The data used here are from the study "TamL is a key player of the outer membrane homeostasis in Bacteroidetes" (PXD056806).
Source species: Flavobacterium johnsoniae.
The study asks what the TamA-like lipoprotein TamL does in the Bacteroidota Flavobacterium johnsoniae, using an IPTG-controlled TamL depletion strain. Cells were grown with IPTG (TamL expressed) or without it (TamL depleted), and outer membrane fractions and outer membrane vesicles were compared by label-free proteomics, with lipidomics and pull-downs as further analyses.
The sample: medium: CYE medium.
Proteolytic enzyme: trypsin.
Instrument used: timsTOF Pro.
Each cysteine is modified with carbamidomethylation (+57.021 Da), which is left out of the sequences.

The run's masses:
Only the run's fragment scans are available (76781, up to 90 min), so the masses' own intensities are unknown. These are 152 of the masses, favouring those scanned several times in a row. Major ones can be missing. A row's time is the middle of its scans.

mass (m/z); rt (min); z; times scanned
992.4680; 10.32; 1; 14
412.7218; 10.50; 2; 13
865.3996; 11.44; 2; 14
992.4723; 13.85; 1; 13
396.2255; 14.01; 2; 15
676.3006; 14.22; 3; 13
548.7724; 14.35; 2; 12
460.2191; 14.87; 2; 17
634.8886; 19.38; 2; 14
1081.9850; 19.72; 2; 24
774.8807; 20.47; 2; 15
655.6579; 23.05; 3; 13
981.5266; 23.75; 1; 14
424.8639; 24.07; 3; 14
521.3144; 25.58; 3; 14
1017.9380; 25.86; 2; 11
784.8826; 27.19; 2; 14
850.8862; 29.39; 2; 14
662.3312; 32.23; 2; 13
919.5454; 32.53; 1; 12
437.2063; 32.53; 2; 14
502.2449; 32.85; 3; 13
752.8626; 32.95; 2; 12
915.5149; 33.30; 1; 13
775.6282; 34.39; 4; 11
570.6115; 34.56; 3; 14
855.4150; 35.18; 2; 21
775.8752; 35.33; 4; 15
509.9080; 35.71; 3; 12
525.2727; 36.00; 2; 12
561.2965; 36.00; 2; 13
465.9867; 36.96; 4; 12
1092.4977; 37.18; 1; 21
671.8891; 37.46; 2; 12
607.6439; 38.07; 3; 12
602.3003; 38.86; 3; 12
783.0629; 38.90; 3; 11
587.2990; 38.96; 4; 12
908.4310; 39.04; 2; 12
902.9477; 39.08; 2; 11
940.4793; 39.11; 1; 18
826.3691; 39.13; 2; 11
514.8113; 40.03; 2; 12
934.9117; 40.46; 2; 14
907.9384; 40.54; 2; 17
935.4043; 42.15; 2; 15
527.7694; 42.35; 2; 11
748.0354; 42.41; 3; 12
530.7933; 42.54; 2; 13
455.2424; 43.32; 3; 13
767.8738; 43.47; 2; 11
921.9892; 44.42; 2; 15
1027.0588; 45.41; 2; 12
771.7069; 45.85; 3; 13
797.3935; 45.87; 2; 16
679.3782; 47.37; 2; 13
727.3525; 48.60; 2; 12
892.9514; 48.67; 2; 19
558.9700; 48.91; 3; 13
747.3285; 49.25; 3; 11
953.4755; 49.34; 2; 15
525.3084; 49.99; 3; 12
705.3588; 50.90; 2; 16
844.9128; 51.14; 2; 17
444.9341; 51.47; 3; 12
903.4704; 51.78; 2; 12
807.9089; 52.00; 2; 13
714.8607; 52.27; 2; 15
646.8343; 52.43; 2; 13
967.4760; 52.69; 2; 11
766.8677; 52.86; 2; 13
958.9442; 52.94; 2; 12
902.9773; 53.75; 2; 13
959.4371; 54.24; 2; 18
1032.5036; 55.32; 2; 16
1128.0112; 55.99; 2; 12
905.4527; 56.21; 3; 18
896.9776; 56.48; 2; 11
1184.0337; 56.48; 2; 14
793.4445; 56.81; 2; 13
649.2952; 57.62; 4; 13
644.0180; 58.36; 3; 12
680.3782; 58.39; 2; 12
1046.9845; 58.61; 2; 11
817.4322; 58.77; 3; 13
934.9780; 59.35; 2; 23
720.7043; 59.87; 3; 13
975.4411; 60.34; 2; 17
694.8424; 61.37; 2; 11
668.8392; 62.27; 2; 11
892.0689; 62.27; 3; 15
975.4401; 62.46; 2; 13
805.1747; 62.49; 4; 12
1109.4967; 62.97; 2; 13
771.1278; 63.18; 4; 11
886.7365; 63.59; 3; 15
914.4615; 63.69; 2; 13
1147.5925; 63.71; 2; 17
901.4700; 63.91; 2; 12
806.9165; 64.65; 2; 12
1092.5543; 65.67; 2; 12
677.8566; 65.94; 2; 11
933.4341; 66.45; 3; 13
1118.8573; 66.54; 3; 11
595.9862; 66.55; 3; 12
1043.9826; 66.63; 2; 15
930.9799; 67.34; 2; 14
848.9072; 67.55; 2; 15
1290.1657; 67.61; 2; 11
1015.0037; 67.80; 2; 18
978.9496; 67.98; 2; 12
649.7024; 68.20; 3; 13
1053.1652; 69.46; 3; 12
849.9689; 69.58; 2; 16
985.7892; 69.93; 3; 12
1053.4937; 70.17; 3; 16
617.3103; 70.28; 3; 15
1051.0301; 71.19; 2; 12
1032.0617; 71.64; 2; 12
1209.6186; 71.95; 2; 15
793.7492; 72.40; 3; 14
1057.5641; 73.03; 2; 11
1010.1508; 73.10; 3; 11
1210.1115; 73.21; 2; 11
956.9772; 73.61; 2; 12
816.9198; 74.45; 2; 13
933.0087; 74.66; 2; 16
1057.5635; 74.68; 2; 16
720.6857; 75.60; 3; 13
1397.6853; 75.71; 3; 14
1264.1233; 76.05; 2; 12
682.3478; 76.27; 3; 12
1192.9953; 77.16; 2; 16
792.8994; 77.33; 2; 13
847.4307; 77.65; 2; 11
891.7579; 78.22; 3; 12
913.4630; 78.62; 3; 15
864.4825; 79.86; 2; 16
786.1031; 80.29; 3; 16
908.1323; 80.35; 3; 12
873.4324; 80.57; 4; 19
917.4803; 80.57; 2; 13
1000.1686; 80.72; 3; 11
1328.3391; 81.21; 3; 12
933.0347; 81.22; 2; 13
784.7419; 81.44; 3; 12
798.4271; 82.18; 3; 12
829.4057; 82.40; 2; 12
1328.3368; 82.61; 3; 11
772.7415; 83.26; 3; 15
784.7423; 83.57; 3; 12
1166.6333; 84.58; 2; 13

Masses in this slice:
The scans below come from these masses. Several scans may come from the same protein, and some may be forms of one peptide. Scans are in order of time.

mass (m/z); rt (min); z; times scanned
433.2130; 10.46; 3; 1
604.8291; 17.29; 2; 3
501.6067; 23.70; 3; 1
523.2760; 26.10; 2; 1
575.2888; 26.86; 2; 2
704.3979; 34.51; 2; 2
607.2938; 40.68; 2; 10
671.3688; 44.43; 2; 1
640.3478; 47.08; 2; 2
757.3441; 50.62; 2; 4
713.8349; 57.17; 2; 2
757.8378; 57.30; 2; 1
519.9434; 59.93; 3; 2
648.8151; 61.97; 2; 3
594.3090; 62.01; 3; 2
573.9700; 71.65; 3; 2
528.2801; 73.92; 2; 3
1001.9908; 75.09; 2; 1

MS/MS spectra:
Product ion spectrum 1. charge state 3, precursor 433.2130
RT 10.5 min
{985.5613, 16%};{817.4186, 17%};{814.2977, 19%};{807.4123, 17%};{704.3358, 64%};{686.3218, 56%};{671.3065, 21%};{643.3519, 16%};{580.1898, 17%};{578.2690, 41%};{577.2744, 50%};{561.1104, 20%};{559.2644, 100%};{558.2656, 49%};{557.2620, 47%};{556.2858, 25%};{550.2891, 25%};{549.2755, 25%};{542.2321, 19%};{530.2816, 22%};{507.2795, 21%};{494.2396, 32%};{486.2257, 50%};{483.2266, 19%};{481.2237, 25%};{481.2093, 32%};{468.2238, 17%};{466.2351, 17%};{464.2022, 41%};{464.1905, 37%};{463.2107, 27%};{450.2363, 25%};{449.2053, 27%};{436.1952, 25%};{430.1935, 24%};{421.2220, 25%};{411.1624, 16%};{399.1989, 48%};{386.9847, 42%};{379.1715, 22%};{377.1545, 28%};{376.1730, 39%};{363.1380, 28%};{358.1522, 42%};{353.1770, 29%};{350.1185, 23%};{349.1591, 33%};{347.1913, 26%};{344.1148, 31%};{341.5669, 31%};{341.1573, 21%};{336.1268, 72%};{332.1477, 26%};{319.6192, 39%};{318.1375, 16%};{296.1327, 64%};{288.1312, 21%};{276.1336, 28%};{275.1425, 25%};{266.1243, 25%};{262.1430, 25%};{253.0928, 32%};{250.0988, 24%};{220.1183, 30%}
Matched peaks:
- 262.1430: y2+ +DK
- 399.1989: y3+ +H
- 486.2257: y4+ +S
- 557.2620: y5+ +A
- 704.3358: y6+ +F
- 817.4186: y7+ +I
- 481.2093: b4+
- 468.2238: y4-H2O+
- 686.3218: y6-H2O+
- 376.1730: b3-H2O+
- 377.1545: b3-NH3+
- 463.2107: b4-H2O+
- 464.1905: b4-NH3+
- 577.2744: b5-NH3+
- 296.1327: ASH internal
- 411.1624: ASHD internal
Candidate sequences:
1. QQHSIFASHDK (near certain)
Source protein: TonB-dependent receptor (Fjoh_4821, A5FAE6)

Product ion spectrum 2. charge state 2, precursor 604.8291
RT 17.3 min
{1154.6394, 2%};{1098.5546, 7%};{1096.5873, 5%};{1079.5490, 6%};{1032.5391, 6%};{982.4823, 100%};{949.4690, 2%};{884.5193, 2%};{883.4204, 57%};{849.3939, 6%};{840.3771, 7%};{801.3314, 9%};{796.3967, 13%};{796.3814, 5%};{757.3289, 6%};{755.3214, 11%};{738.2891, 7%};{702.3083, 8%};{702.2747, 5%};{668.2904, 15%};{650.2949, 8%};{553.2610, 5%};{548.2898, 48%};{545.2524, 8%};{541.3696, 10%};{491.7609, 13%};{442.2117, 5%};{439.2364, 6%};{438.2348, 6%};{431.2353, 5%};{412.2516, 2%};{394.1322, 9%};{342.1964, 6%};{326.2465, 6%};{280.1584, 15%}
Matched peaks:
- 438.2348: y3+ +YQK
- 553.2610: y4+ +D
- 668.2904: y5+ +D
- 796.3814: y6+ +K
- 883.4204: y7+ +S
- 442.2117: y7++
- 982.4823: y8+ +V
- 548.2898: y9++ +L
- 326.2465: b3+ +ILV
- 541.3696: b5+ +SK
Candidate sequences:
1. ILVSKDDYQK (near certain)
Source protein: TIGR02117 family protein (Fjoh_2468, A5FH21)

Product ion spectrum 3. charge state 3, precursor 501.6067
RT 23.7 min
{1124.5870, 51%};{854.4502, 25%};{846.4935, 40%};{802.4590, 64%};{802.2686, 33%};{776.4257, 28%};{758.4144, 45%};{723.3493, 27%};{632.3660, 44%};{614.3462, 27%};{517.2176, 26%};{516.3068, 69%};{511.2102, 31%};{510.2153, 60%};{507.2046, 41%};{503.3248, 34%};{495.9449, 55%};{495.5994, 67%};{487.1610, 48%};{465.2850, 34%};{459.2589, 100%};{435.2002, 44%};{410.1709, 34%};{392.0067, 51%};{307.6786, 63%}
Matched peaks:
- 503.3248: y4+
- 632.3660: y5+ +E
- 802.4590: y7+ +GI
- 516.3068: y9++ +TK
- 614.3462: y5-H2O+
- 307.6786: y5-H2O++
- 495.5994: precursor-H2O+++
Candidate sequences:
1. QLDDTKGIELDKK (very likely)
Source protein: DUF4375 domain-containing protein (SAMN05444388_11832, A0A1M5VKM5)

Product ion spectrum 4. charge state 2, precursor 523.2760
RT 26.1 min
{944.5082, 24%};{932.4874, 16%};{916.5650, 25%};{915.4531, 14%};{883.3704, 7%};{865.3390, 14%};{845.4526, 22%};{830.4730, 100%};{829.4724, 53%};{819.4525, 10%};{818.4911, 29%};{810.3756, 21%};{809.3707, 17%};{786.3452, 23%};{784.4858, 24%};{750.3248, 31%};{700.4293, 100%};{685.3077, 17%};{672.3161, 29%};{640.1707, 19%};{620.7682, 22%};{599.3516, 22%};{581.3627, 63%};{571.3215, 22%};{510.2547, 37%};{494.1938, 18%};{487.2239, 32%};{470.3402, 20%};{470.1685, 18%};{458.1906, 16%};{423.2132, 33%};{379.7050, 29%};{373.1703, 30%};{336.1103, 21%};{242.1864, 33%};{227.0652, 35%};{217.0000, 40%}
Matched peaks:
- 470.3402: y4+
- 700.4293: y6+ +TE
- 829.4724: y7+ +E
- 944.5082: y8+ +D
- 786.3452: b7+
- 242.1864: y2-H2O+
- 581.3627: y5-H2O+
Candidate sequences:
1. TDETEPIIK (near certain)
Source protein: DUF4375 domain-containing protein (SAMN05444388_11832, A0A1M5VKM5)

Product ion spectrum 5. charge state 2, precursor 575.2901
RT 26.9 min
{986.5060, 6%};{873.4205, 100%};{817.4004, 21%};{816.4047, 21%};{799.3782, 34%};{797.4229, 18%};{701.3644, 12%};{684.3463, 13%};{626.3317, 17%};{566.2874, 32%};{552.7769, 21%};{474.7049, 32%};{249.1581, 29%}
Matched peaks:
- 701.3644: y7+
- 816.4047: y8+ +N(+0.98)
- 873.4205: y9+ +G
- 986.5060: y10+ +L
- 684.3463: y7-NH3+
- 799.3782: y8-NH3+
- 249.1581: a2+
- 566.2874: precursor-H2O++
Candidate sequences:
1. YLGN(+0.98)GNLNAGR (very likely)
Source protein: TonB-dependent receptor (Fjoh_4821, A5FAE6)

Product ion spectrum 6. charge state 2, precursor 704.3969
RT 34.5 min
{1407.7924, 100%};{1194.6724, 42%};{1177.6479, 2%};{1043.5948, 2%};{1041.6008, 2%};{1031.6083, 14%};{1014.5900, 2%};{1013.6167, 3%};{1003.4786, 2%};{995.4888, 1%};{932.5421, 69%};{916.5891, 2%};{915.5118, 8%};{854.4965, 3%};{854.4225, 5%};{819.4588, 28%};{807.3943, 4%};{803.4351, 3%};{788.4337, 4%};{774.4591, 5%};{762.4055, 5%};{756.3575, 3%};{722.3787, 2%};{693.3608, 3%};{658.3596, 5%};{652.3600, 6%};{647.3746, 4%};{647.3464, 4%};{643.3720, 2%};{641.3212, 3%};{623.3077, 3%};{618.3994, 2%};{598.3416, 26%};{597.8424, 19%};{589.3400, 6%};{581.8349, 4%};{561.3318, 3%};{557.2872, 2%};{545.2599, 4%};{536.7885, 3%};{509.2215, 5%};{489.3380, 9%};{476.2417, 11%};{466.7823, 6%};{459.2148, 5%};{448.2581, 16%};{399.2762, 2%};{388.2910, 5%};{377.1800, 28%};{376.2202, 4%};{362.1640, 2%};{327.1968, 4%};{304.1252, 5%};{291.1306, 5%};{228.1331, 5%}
Matched peaks:
- 388.2910: y3+ +IKK
- 489.3380: y4+ +T
- 819.4588: y7+ +NSE
- 932.5421: y8+ +I
- 466.7823: y8++
- 1031.6083: y9+ +V
- 1194.6724: y10+ +Y
- 597.8424: y10++
- 647.3746: y11++ +V
- 377.1800: b3+ +NVY
- 476.2417: b4+ +V
- 589.3400: b5+ +I
- 915.5118: y8-NH3+
- 1013.6167: y9-H2O+
- 1014.5900: y9-NH3+
- 1177.6479: y10-NH3+
- 1003.4786: b9-NH3+
- 448.2581: a4+
- 1407.7924: precursor+
- 228.1331: IN internal
- 376.2202: YVI internal
- 598.3416: y10++ isotope
Candidate sequences:
1. NVYVINSETIKK (near certain)
Source protein: TonB-dependent receptor (Fjoh_4821, A5FAE6)

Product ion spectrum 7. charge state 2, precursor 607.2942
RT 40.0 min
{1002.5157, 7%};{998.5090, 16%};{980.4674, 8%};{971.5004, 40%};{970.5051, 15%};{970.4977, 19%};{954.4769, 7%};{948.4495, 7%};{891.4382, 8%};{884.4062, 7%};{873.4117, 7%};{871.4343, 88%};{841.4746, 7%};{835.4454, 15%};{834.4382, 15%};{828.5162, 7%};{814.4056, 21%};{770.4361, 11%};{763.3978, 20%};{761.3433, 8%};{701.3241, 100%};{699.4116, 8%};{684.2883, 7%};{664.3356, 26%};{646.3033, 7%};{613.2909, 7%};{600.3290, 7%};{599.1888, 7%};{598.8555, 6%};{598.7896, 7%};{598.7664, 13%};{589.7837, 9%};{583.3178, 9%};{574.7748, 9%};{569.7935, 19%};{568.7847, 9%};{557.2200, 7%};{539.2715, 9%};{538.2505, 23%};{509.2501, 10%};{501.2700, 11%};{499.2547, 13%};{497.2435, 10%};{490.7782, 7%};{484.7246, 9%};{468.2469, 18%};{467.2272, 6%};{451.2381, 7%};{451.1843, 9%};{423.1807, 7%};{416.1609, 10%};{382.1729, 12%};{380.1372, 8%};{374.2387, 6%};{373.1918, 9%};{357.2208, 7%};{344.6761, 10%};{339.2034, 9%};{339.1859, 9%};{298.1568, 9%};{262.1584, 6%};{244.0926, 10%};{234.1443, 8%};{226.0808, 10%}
Matched peaks:
- 467.2272: y3+ +EYR
- 701.3241: y5+ +YA
- 814.4056: y6+ +I
- 871.4343: y7+ +G
- 970.4977: y8+ +V
- 244.0926: b2+ +EN
- 684.2883: y5-NH3+
- 226.0808: b2-H2O+
- 382.1729: b4-H2O+
- 598.7896: precursor-NH3++
Candidate sequences:
1. ENVGIYAEYR (near certain)
Source protein: TonB-dependent receptor (Fjoh_4821, A5FAE6)
Probable co-eluting peptide: SEYAVQLM(+15.99)EK, 2+, precursor 607.29. Ions: b4+ 451.1843, y5+ 664.3356, y6+ 763.3978, y7+ 834.4382

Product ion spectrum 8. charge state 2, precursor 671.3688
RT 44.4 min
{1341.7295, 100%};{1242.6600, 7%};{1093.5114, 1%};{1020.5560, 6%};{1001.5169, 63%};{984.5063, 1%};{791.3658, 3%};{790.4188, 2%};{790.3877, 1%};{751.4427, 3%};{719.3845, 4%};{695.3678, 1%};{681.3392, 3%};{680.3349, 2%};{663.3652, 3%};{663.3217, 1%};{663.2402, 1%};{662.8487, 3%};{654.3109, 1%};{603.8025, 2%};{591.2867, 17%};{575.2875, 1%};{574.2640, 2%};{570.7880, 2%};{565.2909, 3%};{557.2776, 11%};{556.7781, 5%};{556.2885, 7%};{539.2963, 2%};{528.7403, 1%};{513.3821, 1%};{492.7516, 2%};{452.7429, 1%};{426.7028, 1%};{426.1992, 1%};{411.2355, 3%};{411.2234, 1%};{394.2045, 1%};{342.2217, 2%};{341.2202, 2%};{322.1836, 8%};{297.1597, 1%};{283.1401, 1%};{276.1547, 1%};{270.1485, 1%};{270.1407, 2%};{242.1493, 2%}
Matched peaks: no ion series assigned
Candidate sequences: no reliable match

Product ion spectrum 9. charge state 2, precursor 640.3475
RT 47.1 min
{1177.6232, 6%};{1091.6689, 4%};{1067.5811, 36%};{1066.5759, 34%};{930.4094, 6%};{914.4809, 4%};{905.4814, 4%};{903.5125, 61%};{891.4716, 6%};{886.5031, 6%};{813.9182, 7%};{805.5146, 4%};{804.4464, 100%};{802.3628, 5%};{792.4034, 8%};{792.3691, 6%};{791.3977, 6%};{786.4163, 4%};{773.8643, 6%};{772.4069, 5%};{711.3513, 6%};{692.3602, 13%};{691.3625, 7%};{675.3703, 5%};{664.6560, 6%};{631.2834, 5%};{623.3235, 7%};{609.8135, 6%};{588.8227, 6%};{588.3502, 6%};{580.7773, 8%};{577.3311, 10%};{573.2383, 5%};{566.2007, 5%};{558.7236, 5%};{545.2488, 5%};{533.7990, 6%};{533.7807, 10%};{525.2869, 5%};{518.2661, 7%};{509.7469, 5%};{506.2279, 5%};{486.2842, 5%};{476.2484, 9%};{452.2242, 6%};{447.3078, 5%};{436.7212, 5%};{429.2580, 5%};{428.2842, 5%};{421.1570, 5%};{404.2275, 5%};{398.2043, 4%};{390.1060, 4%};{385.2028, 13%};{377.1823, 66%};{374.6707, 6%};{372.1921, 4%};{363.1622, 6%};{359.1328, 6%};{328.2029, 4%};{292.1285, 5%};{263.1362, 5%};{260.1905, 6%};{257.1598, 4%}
Compared with scan 6, this peptide measures about 128.10 Da lighter. Shared peaks include scan 6's b3+ and b4+. Shifted by that mass, divided by the ion's charge: scan 6's y7+ to 691.3625 (y6+ here), y8+ to 804.4464 (y7+ here), y9+ to 903.5125 (y8+ here), y10+ to 1066.5759 (y9+ here), y10++ to 533.7990 (y9++ here).
Matched peaks:
- 691.3625: y6+
- 804.4464: y7+ +I
- 903.5125: y8+ +V
- 1066.5759: y9+ +Y
- 533.7990: y9++
- 377.1823: b3+ +NVY
- 476.2484: b4+ +V
- 525.2869: y9-NH3++
- 772.4069: b7-H2O+
- 1067.5811: y9+ isotope
Candidate sequences:
1. NVYVINSETIK (very likely)
Source protein: TonB-dependent receptor (Fjoh_4821, A5FAE6)

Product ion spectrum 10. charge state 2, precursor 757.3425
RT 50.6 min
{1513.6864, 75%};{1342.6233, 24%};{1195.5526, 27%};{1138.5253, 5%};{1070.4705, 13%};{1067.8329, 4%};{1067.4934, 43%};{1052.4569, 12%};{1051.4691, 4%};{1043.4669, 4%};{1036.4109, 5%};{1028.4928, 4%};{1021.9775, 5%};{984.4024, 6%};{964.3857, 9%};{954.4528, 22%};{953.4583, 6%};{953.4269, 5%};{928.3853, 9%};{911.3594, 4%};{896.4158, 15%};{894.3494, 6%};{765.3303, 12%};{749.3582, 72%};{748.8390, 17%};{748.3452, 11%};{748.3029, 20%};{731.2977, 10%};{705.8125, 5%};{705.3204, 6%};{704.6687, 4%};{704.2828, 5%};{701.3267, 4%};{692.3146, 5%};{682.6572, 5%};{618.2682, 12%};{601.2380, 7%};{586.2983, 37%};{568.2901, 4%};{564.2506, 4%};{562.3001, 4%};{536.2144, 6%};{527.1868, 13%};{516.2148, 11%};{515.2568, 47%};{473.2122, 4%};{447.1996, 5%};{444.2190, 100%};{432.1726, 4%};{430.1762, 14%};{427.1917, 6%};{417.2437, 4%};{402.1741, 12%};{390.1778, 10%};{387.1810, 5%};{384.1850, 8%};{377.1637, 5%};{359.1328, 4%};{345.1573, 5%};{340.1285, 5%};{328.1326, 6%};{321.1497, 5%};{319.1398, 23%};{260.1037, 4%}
Matched peaks:
- 444.2190: y4+
- 515.2568: y5+ +A
- 586.2983: y6+ +A
- 749.3582: y7+ +Y
- 896.4158: y8+ +F
- 953.4583: y9+ +G
- 1067.4934: y10+ +N
- 1138.5253: y11+ +A
- 1195.5526: y12+ +G
- 1342.6233: y13+ +F
- 319.1398: b3+ +NGF
- 447.1996: b5+ +GA
- 618.2682: b7+ +NG
- 765.3303: b8+ +F
- 928.3853: b9+ +Y
- 1070.4705: b11+ +AA
- 427.1917: y4-NH3+
- 568.2901: y6-H2O+
- 359.1328: b4-NH3+
- 430.1762: b5-NH3+
- 601.2380: b7-NH3+
- 748.3029: b8-NH3+
- 911.3594: b9-NH3+
- 1052.4569: b11-H2O+
- 748.3452: precursor-H2O++
- 748.8390: precursor-NH3++
- 1513.6864: precursor+
- 390.1778: FGAN internal
Candidate sequences:
1. NGFGANGFYAAPGDR (near certain)
Source protein: TonB-dependent receptor (Fjoh_4821, A5FAE6)

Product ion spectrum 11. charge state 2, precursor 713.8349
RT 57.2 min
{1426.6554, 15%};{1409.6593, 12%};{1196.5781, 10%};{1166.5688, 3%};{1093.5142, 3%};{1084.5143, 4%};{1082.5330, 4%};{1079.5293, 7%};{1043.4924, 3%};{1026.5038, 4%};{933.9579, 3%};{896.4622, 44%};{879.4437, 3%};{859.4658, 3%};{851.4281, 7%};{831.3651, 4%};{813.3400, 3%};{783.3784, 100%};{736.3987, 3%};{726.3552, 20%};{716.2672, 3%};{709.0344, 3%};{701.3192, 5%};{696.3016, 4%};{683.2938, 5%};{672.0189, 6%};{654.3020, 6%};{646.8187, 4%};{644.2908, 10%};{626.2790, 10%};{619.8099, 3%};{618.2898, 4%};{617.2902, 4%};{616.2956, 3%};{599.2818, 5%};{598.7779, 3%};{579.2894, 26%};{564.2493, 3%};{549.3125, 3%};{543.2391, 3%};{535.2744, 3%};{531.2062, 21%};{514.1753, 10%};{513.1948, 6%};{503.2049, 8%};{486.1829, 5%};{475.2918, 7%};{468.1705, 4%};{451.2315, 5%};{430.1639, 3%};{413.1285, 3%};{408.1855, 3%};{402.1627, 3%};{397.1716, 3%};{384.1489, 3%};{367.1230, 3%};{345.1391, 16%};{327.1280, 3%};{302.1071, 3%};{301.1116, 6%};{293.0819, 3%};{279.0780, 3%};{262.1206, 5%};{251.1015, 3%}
Matched peaks:
- 451.2315: y3+ +EFR
- 579.2894: y5+ +GA
- 726.3552: y6+ +F
- 783.3784: y7+ +G
- 896.4622: y8+ +I
- 1082.5330: y10+ +GE
- 1196.5781: y11+ +N
- 345.1391: b3+ +TEN
- 402.1627: b4+ +G
- 531.2062: b5+ +E
- 644.2908: b6+ +I
- 701.3192: b7+ +G
- 879.4437: y8-NH3+
- 654.3020: y12-H2O++
- 327.1280: b3-H2O+
- 384.1489: b4-H2O+
- 513.1948: b5-H2O+
- 514.1753: b5-NH3+
- 626.2790: b6-H2O+
- 683.2938: b7-H2O+
- 831.3651: b8-NH3+
- 616.2956: a6+
- 1426.6554: precursor+
- 262.1206: GFG internal
Candidate sequences:
1. TENGEIGFGAEFR (near certain)
Source protein: TonB-dependent receptor (Fjoh_4821, A5FAE6)

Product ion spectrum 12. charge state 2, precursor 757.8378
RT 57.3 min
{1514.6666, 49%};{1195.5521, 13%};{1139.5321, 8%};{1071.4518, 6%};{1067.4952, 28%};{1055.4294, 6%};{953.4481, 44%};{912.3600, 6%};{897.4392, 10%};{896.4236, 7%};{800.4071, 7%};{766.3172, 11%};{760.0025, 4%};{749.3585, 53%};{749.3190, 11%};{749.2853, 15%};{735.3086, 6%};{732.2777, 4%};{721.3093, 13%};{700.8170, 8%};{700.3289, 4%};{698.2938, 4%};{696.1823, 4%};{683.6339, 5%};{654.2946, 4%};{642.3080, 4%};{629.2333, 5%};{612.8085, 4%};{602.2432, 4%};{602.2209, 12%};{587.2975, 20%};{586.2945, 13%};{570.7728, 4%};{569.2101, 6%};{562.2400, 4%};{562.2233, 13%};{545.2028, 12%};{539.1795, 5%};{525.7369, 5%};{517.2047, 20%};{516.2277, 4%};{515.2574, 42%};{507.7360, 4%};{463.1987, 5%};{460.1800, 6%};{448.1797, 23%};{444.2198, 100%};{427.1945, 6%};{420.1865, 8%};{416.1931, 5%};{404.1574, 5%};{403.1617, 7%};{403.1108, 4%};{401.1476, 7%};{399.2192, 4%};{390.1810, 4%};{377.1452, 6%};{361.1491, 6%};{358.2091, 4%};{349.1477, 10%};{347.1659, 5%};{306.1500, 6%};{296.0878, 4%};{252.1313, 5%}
Against scan 10, this peptide measures about 0.99 Da heavier. Recurring here: that scan's y4+, y5+, y6+, y7+, y8+, y9+, y10+ and y12+. Shifted by that mass: that scan's b5+ to 448.1797, b8+ to 766.3172, b11+ to 1071.4518.
Matched peaks:
- 347.1659: y3+ +GDR
- 444.2198: y4+ +P
- 515.2574: y5+ +A
- 586.2945: y6+ +A
- 749.3585: y7+ +Y
- 896.4236: y8+ +F
- 953.4481: y9+ +G
- 1067.4952: y10+ +N
- 1195.5521: y12+ +GA
- 700.3289: y14++ +GF
- 377.1452: b4+
- 448.1797: b5+ +A
- 562.2233: b6+ +N
- 766.3172: b8+ +GF
- 1071.4518: b11+ +YAA
- 427.1945: y4-NH3+
- 525.7369: y10-NH3++
- 545.2028: b6-NH3+
- 602.2209: b7-NH3+
- 749.2853: b8-NH3+
- 912.3600: b9-NH3+
- 349.1477: a4+
- 420.1865: a5+
- 749.3190: precursor-NH3++
- 1514.6666: precursor+
Candidate sequences:
1. N(+0.98)GFGANGFYAAPGDR (very likely)
Source protein: TonB-dependent receptor (Fjoh_4821, A5FAE6)

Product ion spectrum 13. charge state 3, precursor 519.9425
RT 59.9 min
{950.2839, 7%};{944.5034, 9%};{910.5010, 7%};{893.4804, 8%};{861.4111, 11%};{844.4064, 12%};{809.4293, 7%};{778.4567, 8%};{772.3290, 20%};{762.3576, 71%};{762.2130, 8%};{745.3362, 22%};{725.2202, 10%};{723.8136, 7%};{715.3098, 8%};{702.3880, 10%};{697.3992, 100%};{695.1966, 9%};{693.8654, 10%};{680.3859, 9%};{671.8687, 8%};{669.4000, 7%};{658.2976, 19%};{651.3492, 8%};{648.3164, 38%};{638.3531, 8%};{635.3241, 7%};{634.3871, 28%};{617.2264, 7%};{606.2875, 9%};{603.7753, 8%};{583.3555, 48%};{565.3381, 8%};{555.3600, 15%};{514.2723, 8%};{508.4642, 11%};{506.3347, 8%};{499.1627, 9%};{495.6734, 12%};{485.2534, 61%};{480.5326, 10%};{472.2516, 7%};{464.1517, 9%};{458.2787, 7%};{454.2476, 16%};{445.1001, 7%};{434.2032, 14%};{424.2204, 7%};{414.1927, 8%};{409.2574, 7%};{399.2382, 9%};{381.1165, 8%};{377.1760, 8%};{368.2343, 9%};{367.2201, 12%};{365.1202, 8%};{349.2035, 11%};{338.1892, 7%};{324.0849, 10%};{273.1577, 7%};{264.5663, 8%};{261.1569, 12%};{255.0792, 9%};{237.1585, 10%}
Matched peaks:
- 485.2534: y3+ +FYR
- 648.3164: y4+ +Y
- 762.3576: y5+ +N
- 583.3555: b5+
- 697.3992: b6+ +N
- 349.2035: b6++
- 910.5010: b8+ +VN
- 745.3362: y5-NH3+
- 844.4064: y6-NH3+
- 565.3381: b5-H2O+
- 778.4567: b7-H2O+
- 893.4804: b8-NH3+
- 555.3600: a5+
- 669.4000: a6+
- 514.2723: precursor-NH3+++
Candidate sequences:
1. KNLNLNVNYFYR (very likely)
Source protein: TonB-dependent receptor (Fjoh_4821, A5FAE6)

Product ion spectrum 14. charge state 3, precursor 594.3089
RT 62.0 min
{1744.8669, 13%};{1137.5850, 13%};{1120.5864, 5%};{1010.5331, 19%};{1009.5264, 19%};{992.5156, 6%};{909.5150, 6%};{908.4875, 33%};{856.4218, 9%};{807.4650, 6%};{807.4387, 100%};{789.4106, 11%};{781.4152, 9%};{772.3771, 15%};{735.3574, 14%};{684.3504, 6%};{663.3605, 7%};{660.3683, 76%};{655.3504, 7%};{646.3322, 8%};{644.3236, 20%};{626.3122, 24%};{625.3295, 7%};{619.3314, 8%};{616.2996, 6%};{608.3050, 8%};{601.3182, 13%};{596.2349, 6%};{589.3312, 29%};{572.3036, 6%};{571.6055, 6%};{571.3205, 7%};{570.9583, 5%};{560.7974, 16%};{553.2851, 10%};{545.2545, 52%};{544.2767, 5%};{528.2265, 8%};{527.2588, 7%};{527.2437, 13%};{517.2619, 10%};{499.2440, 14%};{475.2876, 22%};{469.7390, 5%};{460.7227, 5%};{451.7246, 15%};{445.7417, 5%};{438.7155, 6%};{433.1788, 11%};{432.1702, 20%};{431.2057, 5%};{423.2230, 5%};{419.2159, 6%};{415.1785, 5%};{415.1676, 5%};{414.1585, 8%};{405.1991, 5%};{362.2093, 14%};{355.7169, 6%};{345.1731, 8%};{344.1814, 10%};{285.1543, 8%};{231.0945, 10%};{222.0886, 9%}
Matched peaks:
- 362.2093: y3+ +QSK
- 475.2876: y4+ +I
- 589.3312: y5+ +N
- 660.3683: y6+ +A
- 807.4387: y7+ +F
- 908.4875: y8+ +T
- 1009.5264: y9+ +T
- 1137.5850: y10+ +Q
- 432.1702: b4+
- 545.2545: b5+ +I
- 644.3236: b6+ +V
- 772.3771: b7+ +Q
- 345.1731: y3-NH3+
- 571.3205: y5-H2O+
- 572.3036: y5-NH3+
- 789.4106: y7-H2O+
- 445.7417: y8-H2O++
- 992.5156: y9-NH3+
- 781.4152: y14-H2O++
- 414.1585: b4-H2O+
- 527.2437: b5-H2O+
- 528.2265: b5-NH3+
- 626.3122: b6-H2O+
- 856.4218: b8-NH3+
- 517.2619: a5+
- 344.1814: TEI internal
- 1010.5331: y9+ isotope
Candidate sequences:
1. NSTEIVQTTFANIQSK (near certain)
Source protein: TonB-dependent receptor (Fjoh_4821, A5FAE6)

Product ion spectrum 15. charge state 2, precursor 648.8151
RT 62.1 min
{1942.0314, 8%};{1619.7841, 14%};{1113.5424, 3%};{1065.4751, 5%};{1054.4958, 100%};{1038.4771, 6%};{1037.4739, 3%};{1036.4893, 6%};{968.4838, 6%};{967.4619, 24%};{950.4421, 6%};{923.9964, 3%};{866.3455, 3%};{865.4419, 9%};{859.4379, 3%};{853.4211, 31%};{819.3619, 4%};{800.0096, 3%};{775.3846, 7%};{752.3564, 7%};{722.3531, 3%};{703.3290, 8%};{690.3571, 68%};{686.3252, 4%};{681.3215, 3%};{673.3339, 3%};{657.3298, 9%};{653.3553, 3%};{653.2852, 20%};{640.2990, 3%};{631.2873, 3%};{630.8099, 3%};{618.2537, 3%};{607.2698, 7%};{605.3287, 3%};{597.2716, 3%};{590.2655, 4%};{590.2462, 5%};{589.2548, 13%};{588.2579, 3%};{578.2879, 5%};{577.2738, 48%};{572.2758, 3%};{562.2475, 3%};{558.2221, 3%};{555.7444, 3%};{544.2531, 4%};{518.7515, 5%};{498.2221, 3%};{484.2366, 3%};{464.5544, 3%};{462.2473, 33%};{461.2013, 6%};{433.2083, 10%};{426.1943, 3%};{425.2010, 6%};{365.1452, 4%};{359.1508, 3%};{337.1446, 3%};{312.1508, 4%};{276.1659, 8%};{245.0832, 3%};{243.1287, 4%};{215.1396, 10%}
Matched peaks:
- 276.1659: y2+ +TR
- 462.2473: y3+ +W
- 577.2738: y4+ +D
- 690.3571: y5+ +I
- 853.4211: y6+ +Y
- 967.4619: y7+ +N
- 484.2366: y7++
- 1054.4958: y8+ +S
- 607.2698: b5+
- 673.3339: y5-NH3+
- 950.4421: y7-NH3+
- 1036.4893: y8-H2O+
- 1037.4739: y8-NH3+
- 518.7515: y8-H2O++
- 312.1508: b3-H2O+
- 426.1943: b4-H2O+
- 589.2548: b5-H2O+
- 590.2462: b5-NH3+
- 703.3290: b6-NH3+
- 215.1396: a2+
- 640.2990: precursor-NH3++
- 365.1452: SNY internal
Candidate sequences:
1. EISNYIDWTR (near certain)
Source protein: TonB-dependent receptor (Fjoh_4821, A5FAE6)

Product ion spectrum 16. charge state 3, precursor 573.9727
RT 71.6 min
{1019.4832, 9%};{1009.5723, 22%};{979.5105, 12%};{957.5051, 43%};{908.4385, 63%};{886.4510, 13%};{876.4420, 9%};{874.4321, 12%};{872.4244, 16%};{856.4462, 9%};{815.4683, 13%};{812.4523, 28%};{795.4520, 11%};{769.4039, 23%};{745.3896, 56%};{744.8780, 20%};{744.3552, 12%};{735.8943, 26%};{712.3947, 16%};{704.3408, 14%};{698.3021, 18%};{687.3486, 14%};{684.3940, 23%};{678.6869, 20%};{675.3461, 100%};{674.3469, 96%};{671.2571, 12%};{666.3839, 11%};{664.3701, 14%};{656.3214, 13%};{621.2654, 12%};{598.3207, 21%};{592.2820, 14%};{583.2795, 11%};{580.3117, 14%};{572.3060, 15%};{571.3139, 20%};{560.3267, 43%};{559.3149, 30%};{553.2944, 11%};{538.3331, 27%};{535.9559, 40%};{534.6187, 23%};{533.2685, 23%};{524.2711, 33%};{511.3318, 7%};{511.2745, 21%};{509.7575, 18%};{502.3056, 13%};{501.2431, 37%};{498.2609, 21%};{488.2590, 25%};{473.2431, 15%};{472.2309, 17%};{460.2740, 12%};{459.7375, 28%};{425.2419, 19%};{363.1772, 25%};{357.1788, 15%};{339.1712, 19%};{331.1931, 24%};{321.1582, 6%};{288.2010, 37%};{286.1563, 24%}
Matched peaks:
- 288.2010: y2+ +IR
- 502.3056: y4+ +VD
- 559.3149: y5+ +G
- 674.3469: y6+ +N(+0.98)
- 745.3896: y7+ +A
- 908.4385: y8+ +Y
- 472.2309: b4+
- 571.3139: b5+ +V
- 684.3940: b6+ +L
- 812.4523: b7+ +Q
- 1019.4832: y9-NH3+
- 509.7575: y9-H2O++
- 744.8780: y13-NH3++
- 553.2944: b5-H2O+
- 666.3839: b6-H2O+
- 957.5051: b8-H2O+
- 357.1788: QEV internal
Candidate sequences:
1. TLQEVLQYAN(+0.98)GVDIR (near certain)
Source protein: TonB-dependent receptor (Fjoh_4821, A5FAE6)

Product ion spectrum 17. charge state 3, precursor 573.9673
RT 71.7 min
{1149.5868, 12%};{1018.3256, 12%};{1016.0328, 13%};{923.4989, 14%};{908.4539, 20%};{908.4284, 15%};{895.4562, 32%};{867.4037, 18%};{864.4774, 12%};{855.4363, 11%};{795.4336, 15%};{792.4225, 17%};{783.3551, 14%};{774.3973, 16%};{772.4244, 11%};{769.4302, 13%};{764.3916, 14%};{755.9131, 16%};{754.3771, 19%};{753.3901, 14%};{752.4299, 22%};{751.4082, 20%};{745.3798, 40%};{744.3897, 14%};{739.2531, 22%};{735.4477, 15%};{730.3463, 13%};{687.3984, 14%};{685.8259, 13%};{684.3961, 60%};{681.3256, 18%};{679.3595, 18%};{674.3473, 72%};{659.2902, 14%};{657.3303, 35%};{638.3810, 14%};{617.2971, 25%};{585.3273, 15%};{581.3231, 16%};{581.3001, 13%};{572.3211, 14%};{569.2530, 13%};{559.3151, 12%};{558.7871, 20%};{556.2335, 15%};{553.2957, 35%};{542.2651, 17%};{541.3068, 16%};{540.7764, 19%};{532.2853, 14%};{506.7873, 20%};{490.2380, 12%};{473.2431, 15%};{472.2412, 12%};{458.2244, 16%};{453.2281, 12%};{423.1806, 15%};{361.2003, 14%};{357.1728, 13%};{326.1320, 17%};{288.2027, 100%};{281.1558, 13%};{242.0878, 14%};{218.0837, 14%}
The same precursor as scan 16 and at about the same time. The peaks in common include scan 16's b4+, b6+, y2+, y5+, y6+, y7+ and y8+.
Matched peaks:
- 288.2027: y2+ +IR
- 559.3151: y5+ +GVD
- 674.3473: y6+ +N(+0.98)
- 745.3798: y7+ +A
- 908.4539: y8+ +Y
- 1149.5868: y10+ +LQ
- 753.3901: y13++ +QEV
- 472.2412: b4+
- 684.3961: b6+ +VL
- 541.3068: y5-H2O+
- 657.3303: y6-NH3+
- 744.3897: y13-H2O++
- 553.2957: b5-H2O+
- 795.4336: b7-NH3+
Candidate sequences:
1. TLQEVLQYAN(+0.98)GVDIR (near certain)
Source protein: TonB-dependent receptor (Fjoh_4821, A5FAE6)

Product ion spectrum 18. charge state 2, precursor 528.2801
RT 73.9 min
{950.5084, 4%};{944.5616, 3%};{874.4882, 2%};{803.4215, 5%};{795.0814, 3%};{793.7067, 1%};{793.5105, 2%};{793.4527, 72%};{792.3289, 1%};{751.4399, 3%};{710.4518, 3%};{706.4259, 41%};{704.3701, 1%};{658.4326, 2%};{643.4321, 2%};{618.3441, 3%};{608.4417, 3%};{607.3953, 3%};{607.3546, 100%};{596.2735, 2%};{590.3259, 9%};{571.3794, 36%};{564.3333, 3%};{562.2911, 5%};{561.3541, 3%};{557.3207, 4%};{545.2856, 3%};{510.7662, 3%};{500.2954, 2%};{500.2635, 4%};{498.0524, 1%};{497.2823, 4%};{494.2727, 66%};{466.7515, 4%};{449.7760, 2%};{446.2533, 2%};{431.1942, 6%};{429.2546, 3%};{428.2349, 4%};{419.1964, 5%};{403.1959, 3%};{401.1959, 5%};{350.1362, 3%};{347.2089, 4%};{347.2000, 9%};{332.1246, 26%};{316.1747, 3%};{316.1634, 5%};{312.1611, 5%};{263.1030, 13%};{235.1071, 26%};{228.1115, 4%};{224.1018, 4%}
Matched peaks:
- 347.2000: y3+ +ATR
- 494.2727: y4+ +F
- 607.3546: y5+ +L
- 706.4259: y6+ +V
- 793.4527: y7+ +S
- 263.1030: b2+ +DF
- 350.1362: b3+ +S
- 562.2911: b5+ +VL
- 590.3259: y5-NH3+
- 332.1246: b3-H2O+
- 431.1942: b4-H2O+
- 235.1071: a2+
Candidate sequences:
1. DFSVLFATR (near certain)
Source protein: TonB-dependent receptor (Fjoh_4821, A5FAE6)

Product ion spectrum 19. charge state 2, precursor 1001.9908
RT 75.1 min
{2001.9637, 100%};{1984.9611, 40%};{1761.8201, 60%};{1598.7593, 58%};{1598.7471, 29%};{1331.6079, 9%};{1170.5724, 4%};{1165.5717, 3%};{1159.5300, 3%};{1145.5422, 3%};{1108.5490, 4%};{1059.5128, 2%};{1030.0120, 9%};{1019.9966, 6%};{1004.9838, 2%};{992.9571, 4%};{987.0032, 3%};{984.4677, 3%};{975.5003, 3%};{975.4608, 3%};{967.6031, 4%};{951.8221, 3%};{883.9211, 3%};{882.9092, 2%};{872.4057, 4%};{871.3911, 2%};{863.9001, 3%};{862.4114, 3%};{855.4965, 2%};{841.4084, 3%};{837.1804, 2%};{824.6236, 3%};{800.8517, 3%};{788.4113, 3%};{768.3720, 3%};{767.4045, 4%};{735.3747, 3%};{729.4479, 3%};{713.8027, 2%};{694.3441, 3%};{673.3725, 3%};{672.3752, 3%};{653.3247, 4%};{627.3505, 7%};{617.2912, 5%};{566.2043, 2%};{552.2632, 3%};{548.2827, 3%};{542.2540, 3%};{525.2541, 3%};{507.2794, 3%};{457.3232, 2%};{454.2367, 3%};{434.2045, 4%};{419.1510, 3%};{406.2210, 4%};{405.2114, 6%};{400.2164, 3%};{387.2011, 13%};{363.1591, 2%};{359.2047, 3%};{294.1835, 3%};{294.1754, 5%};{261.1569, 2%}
Matched peaks:
- 294.1835: y2+ +FK
- 552.2632: y4+ +EE
- 653.3247: y5+ +T
- 1145.5422: y9+
- 1331.6079: y11+ +DA
- 1598.7593: y14+ +PGI
- 1761.8201: y15+ +Y
- 405.2114: b3+ +QIY
- 672.3752: b6+ +PGI
- 1108.5490: b10+
- 872.4057: y15-H2O++
- 387.2011: b3-H2O+
- 542.2540: b5-NH3+
- 841.4084: b8-NH3+
Candidate sequences:
1. QIYPGIDASYELTEEFK (near certain)
Source protein: TonB-dependent receptor (Fjoh_4821, A5FAE6)

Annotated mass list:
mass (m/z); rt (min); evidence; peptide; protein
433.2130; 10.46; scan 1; QQHSIFASHDK; TonB-dependent receptor (A5FAE6)
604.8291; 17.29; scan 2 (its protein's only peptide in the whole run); ILVSKDDYQK; TIGR02117 family protein (A5FH21) (rests on one peptide)
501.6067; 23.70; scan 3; QLDDTKGIELDKK; DUF4375 domain-containing protein (A0A1M5VKM5)
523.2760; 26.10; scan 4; TDETEPIIK; DUF4375 domain-containing protein (A0A1M5VKM5)
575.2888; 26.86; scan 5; YLGN(+0.98)GNLNAGR; TonB-dependent receptor (A5FAE6)
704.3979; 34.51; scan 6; NVYVINSETIKK; TonB-dependent receptor (A5FAE6)
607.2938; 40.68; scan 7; ENVGIYAEYR; TonB-dependent receptor (A5FAE6)
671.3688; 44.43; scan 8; not assigned; -
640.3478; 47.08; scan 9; NVYVINSETIK; TonB-dependent receptor (A5FAE6)
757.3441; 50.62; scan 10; NGFGANGFYAAPGDR; TonB-dependent receptor (A5FAE6)
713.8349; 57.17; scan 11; TENGEIGFGAEFR; TonB-dependent receptor (A5FAE6)
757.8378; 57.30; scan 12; N(+0.98)GFGANGFYAAPGDR; TonB-dependent receptor (A5FAE6)
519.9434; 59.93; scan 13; KNLNLNVNYFYR; TonB-dependent receptor (A5FAE6)
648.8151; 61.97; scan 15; EISNYIDWTR; TonB-dependent receptor (A5FAE6)
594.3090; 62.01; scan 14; NSTEIVQTTFANIQSK; TonB-dependent receptor (A5FAE6)
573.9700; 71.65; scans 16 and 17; TLQEVLQYAN(+0.98)GVDIR; TonB-dependent receptor (A5FAE6)
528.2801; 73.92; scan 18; DFSVLFATR; TonB-dependent receptor (A5FAE6)
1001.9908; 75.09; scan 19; QIYPGIDASYELTEEFK; TonB-dependent receptor (A5FAE6)

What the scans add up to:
- Scans 1, 5, 6, 7, 9, 10, 11, 12, 13, 14, 15, 16, 17, 18 and 19: 13 peptides of TonB-dependent receptor (Fjoh_4821, A5FAE6). These scans cover residues 48-59, 64-78, 199-209, 247-277, 301-311, 329-341, 356-365, 389-405, 453-474 and 553-561 of its 621 residues.
- Scans 3 and 4: 2 peptides of DUF4375 domain-containing protein (SAMN05444388_11832, A0A1M5VKM5). These scans cover residues 101-109 and 148-160 of its 182 residues.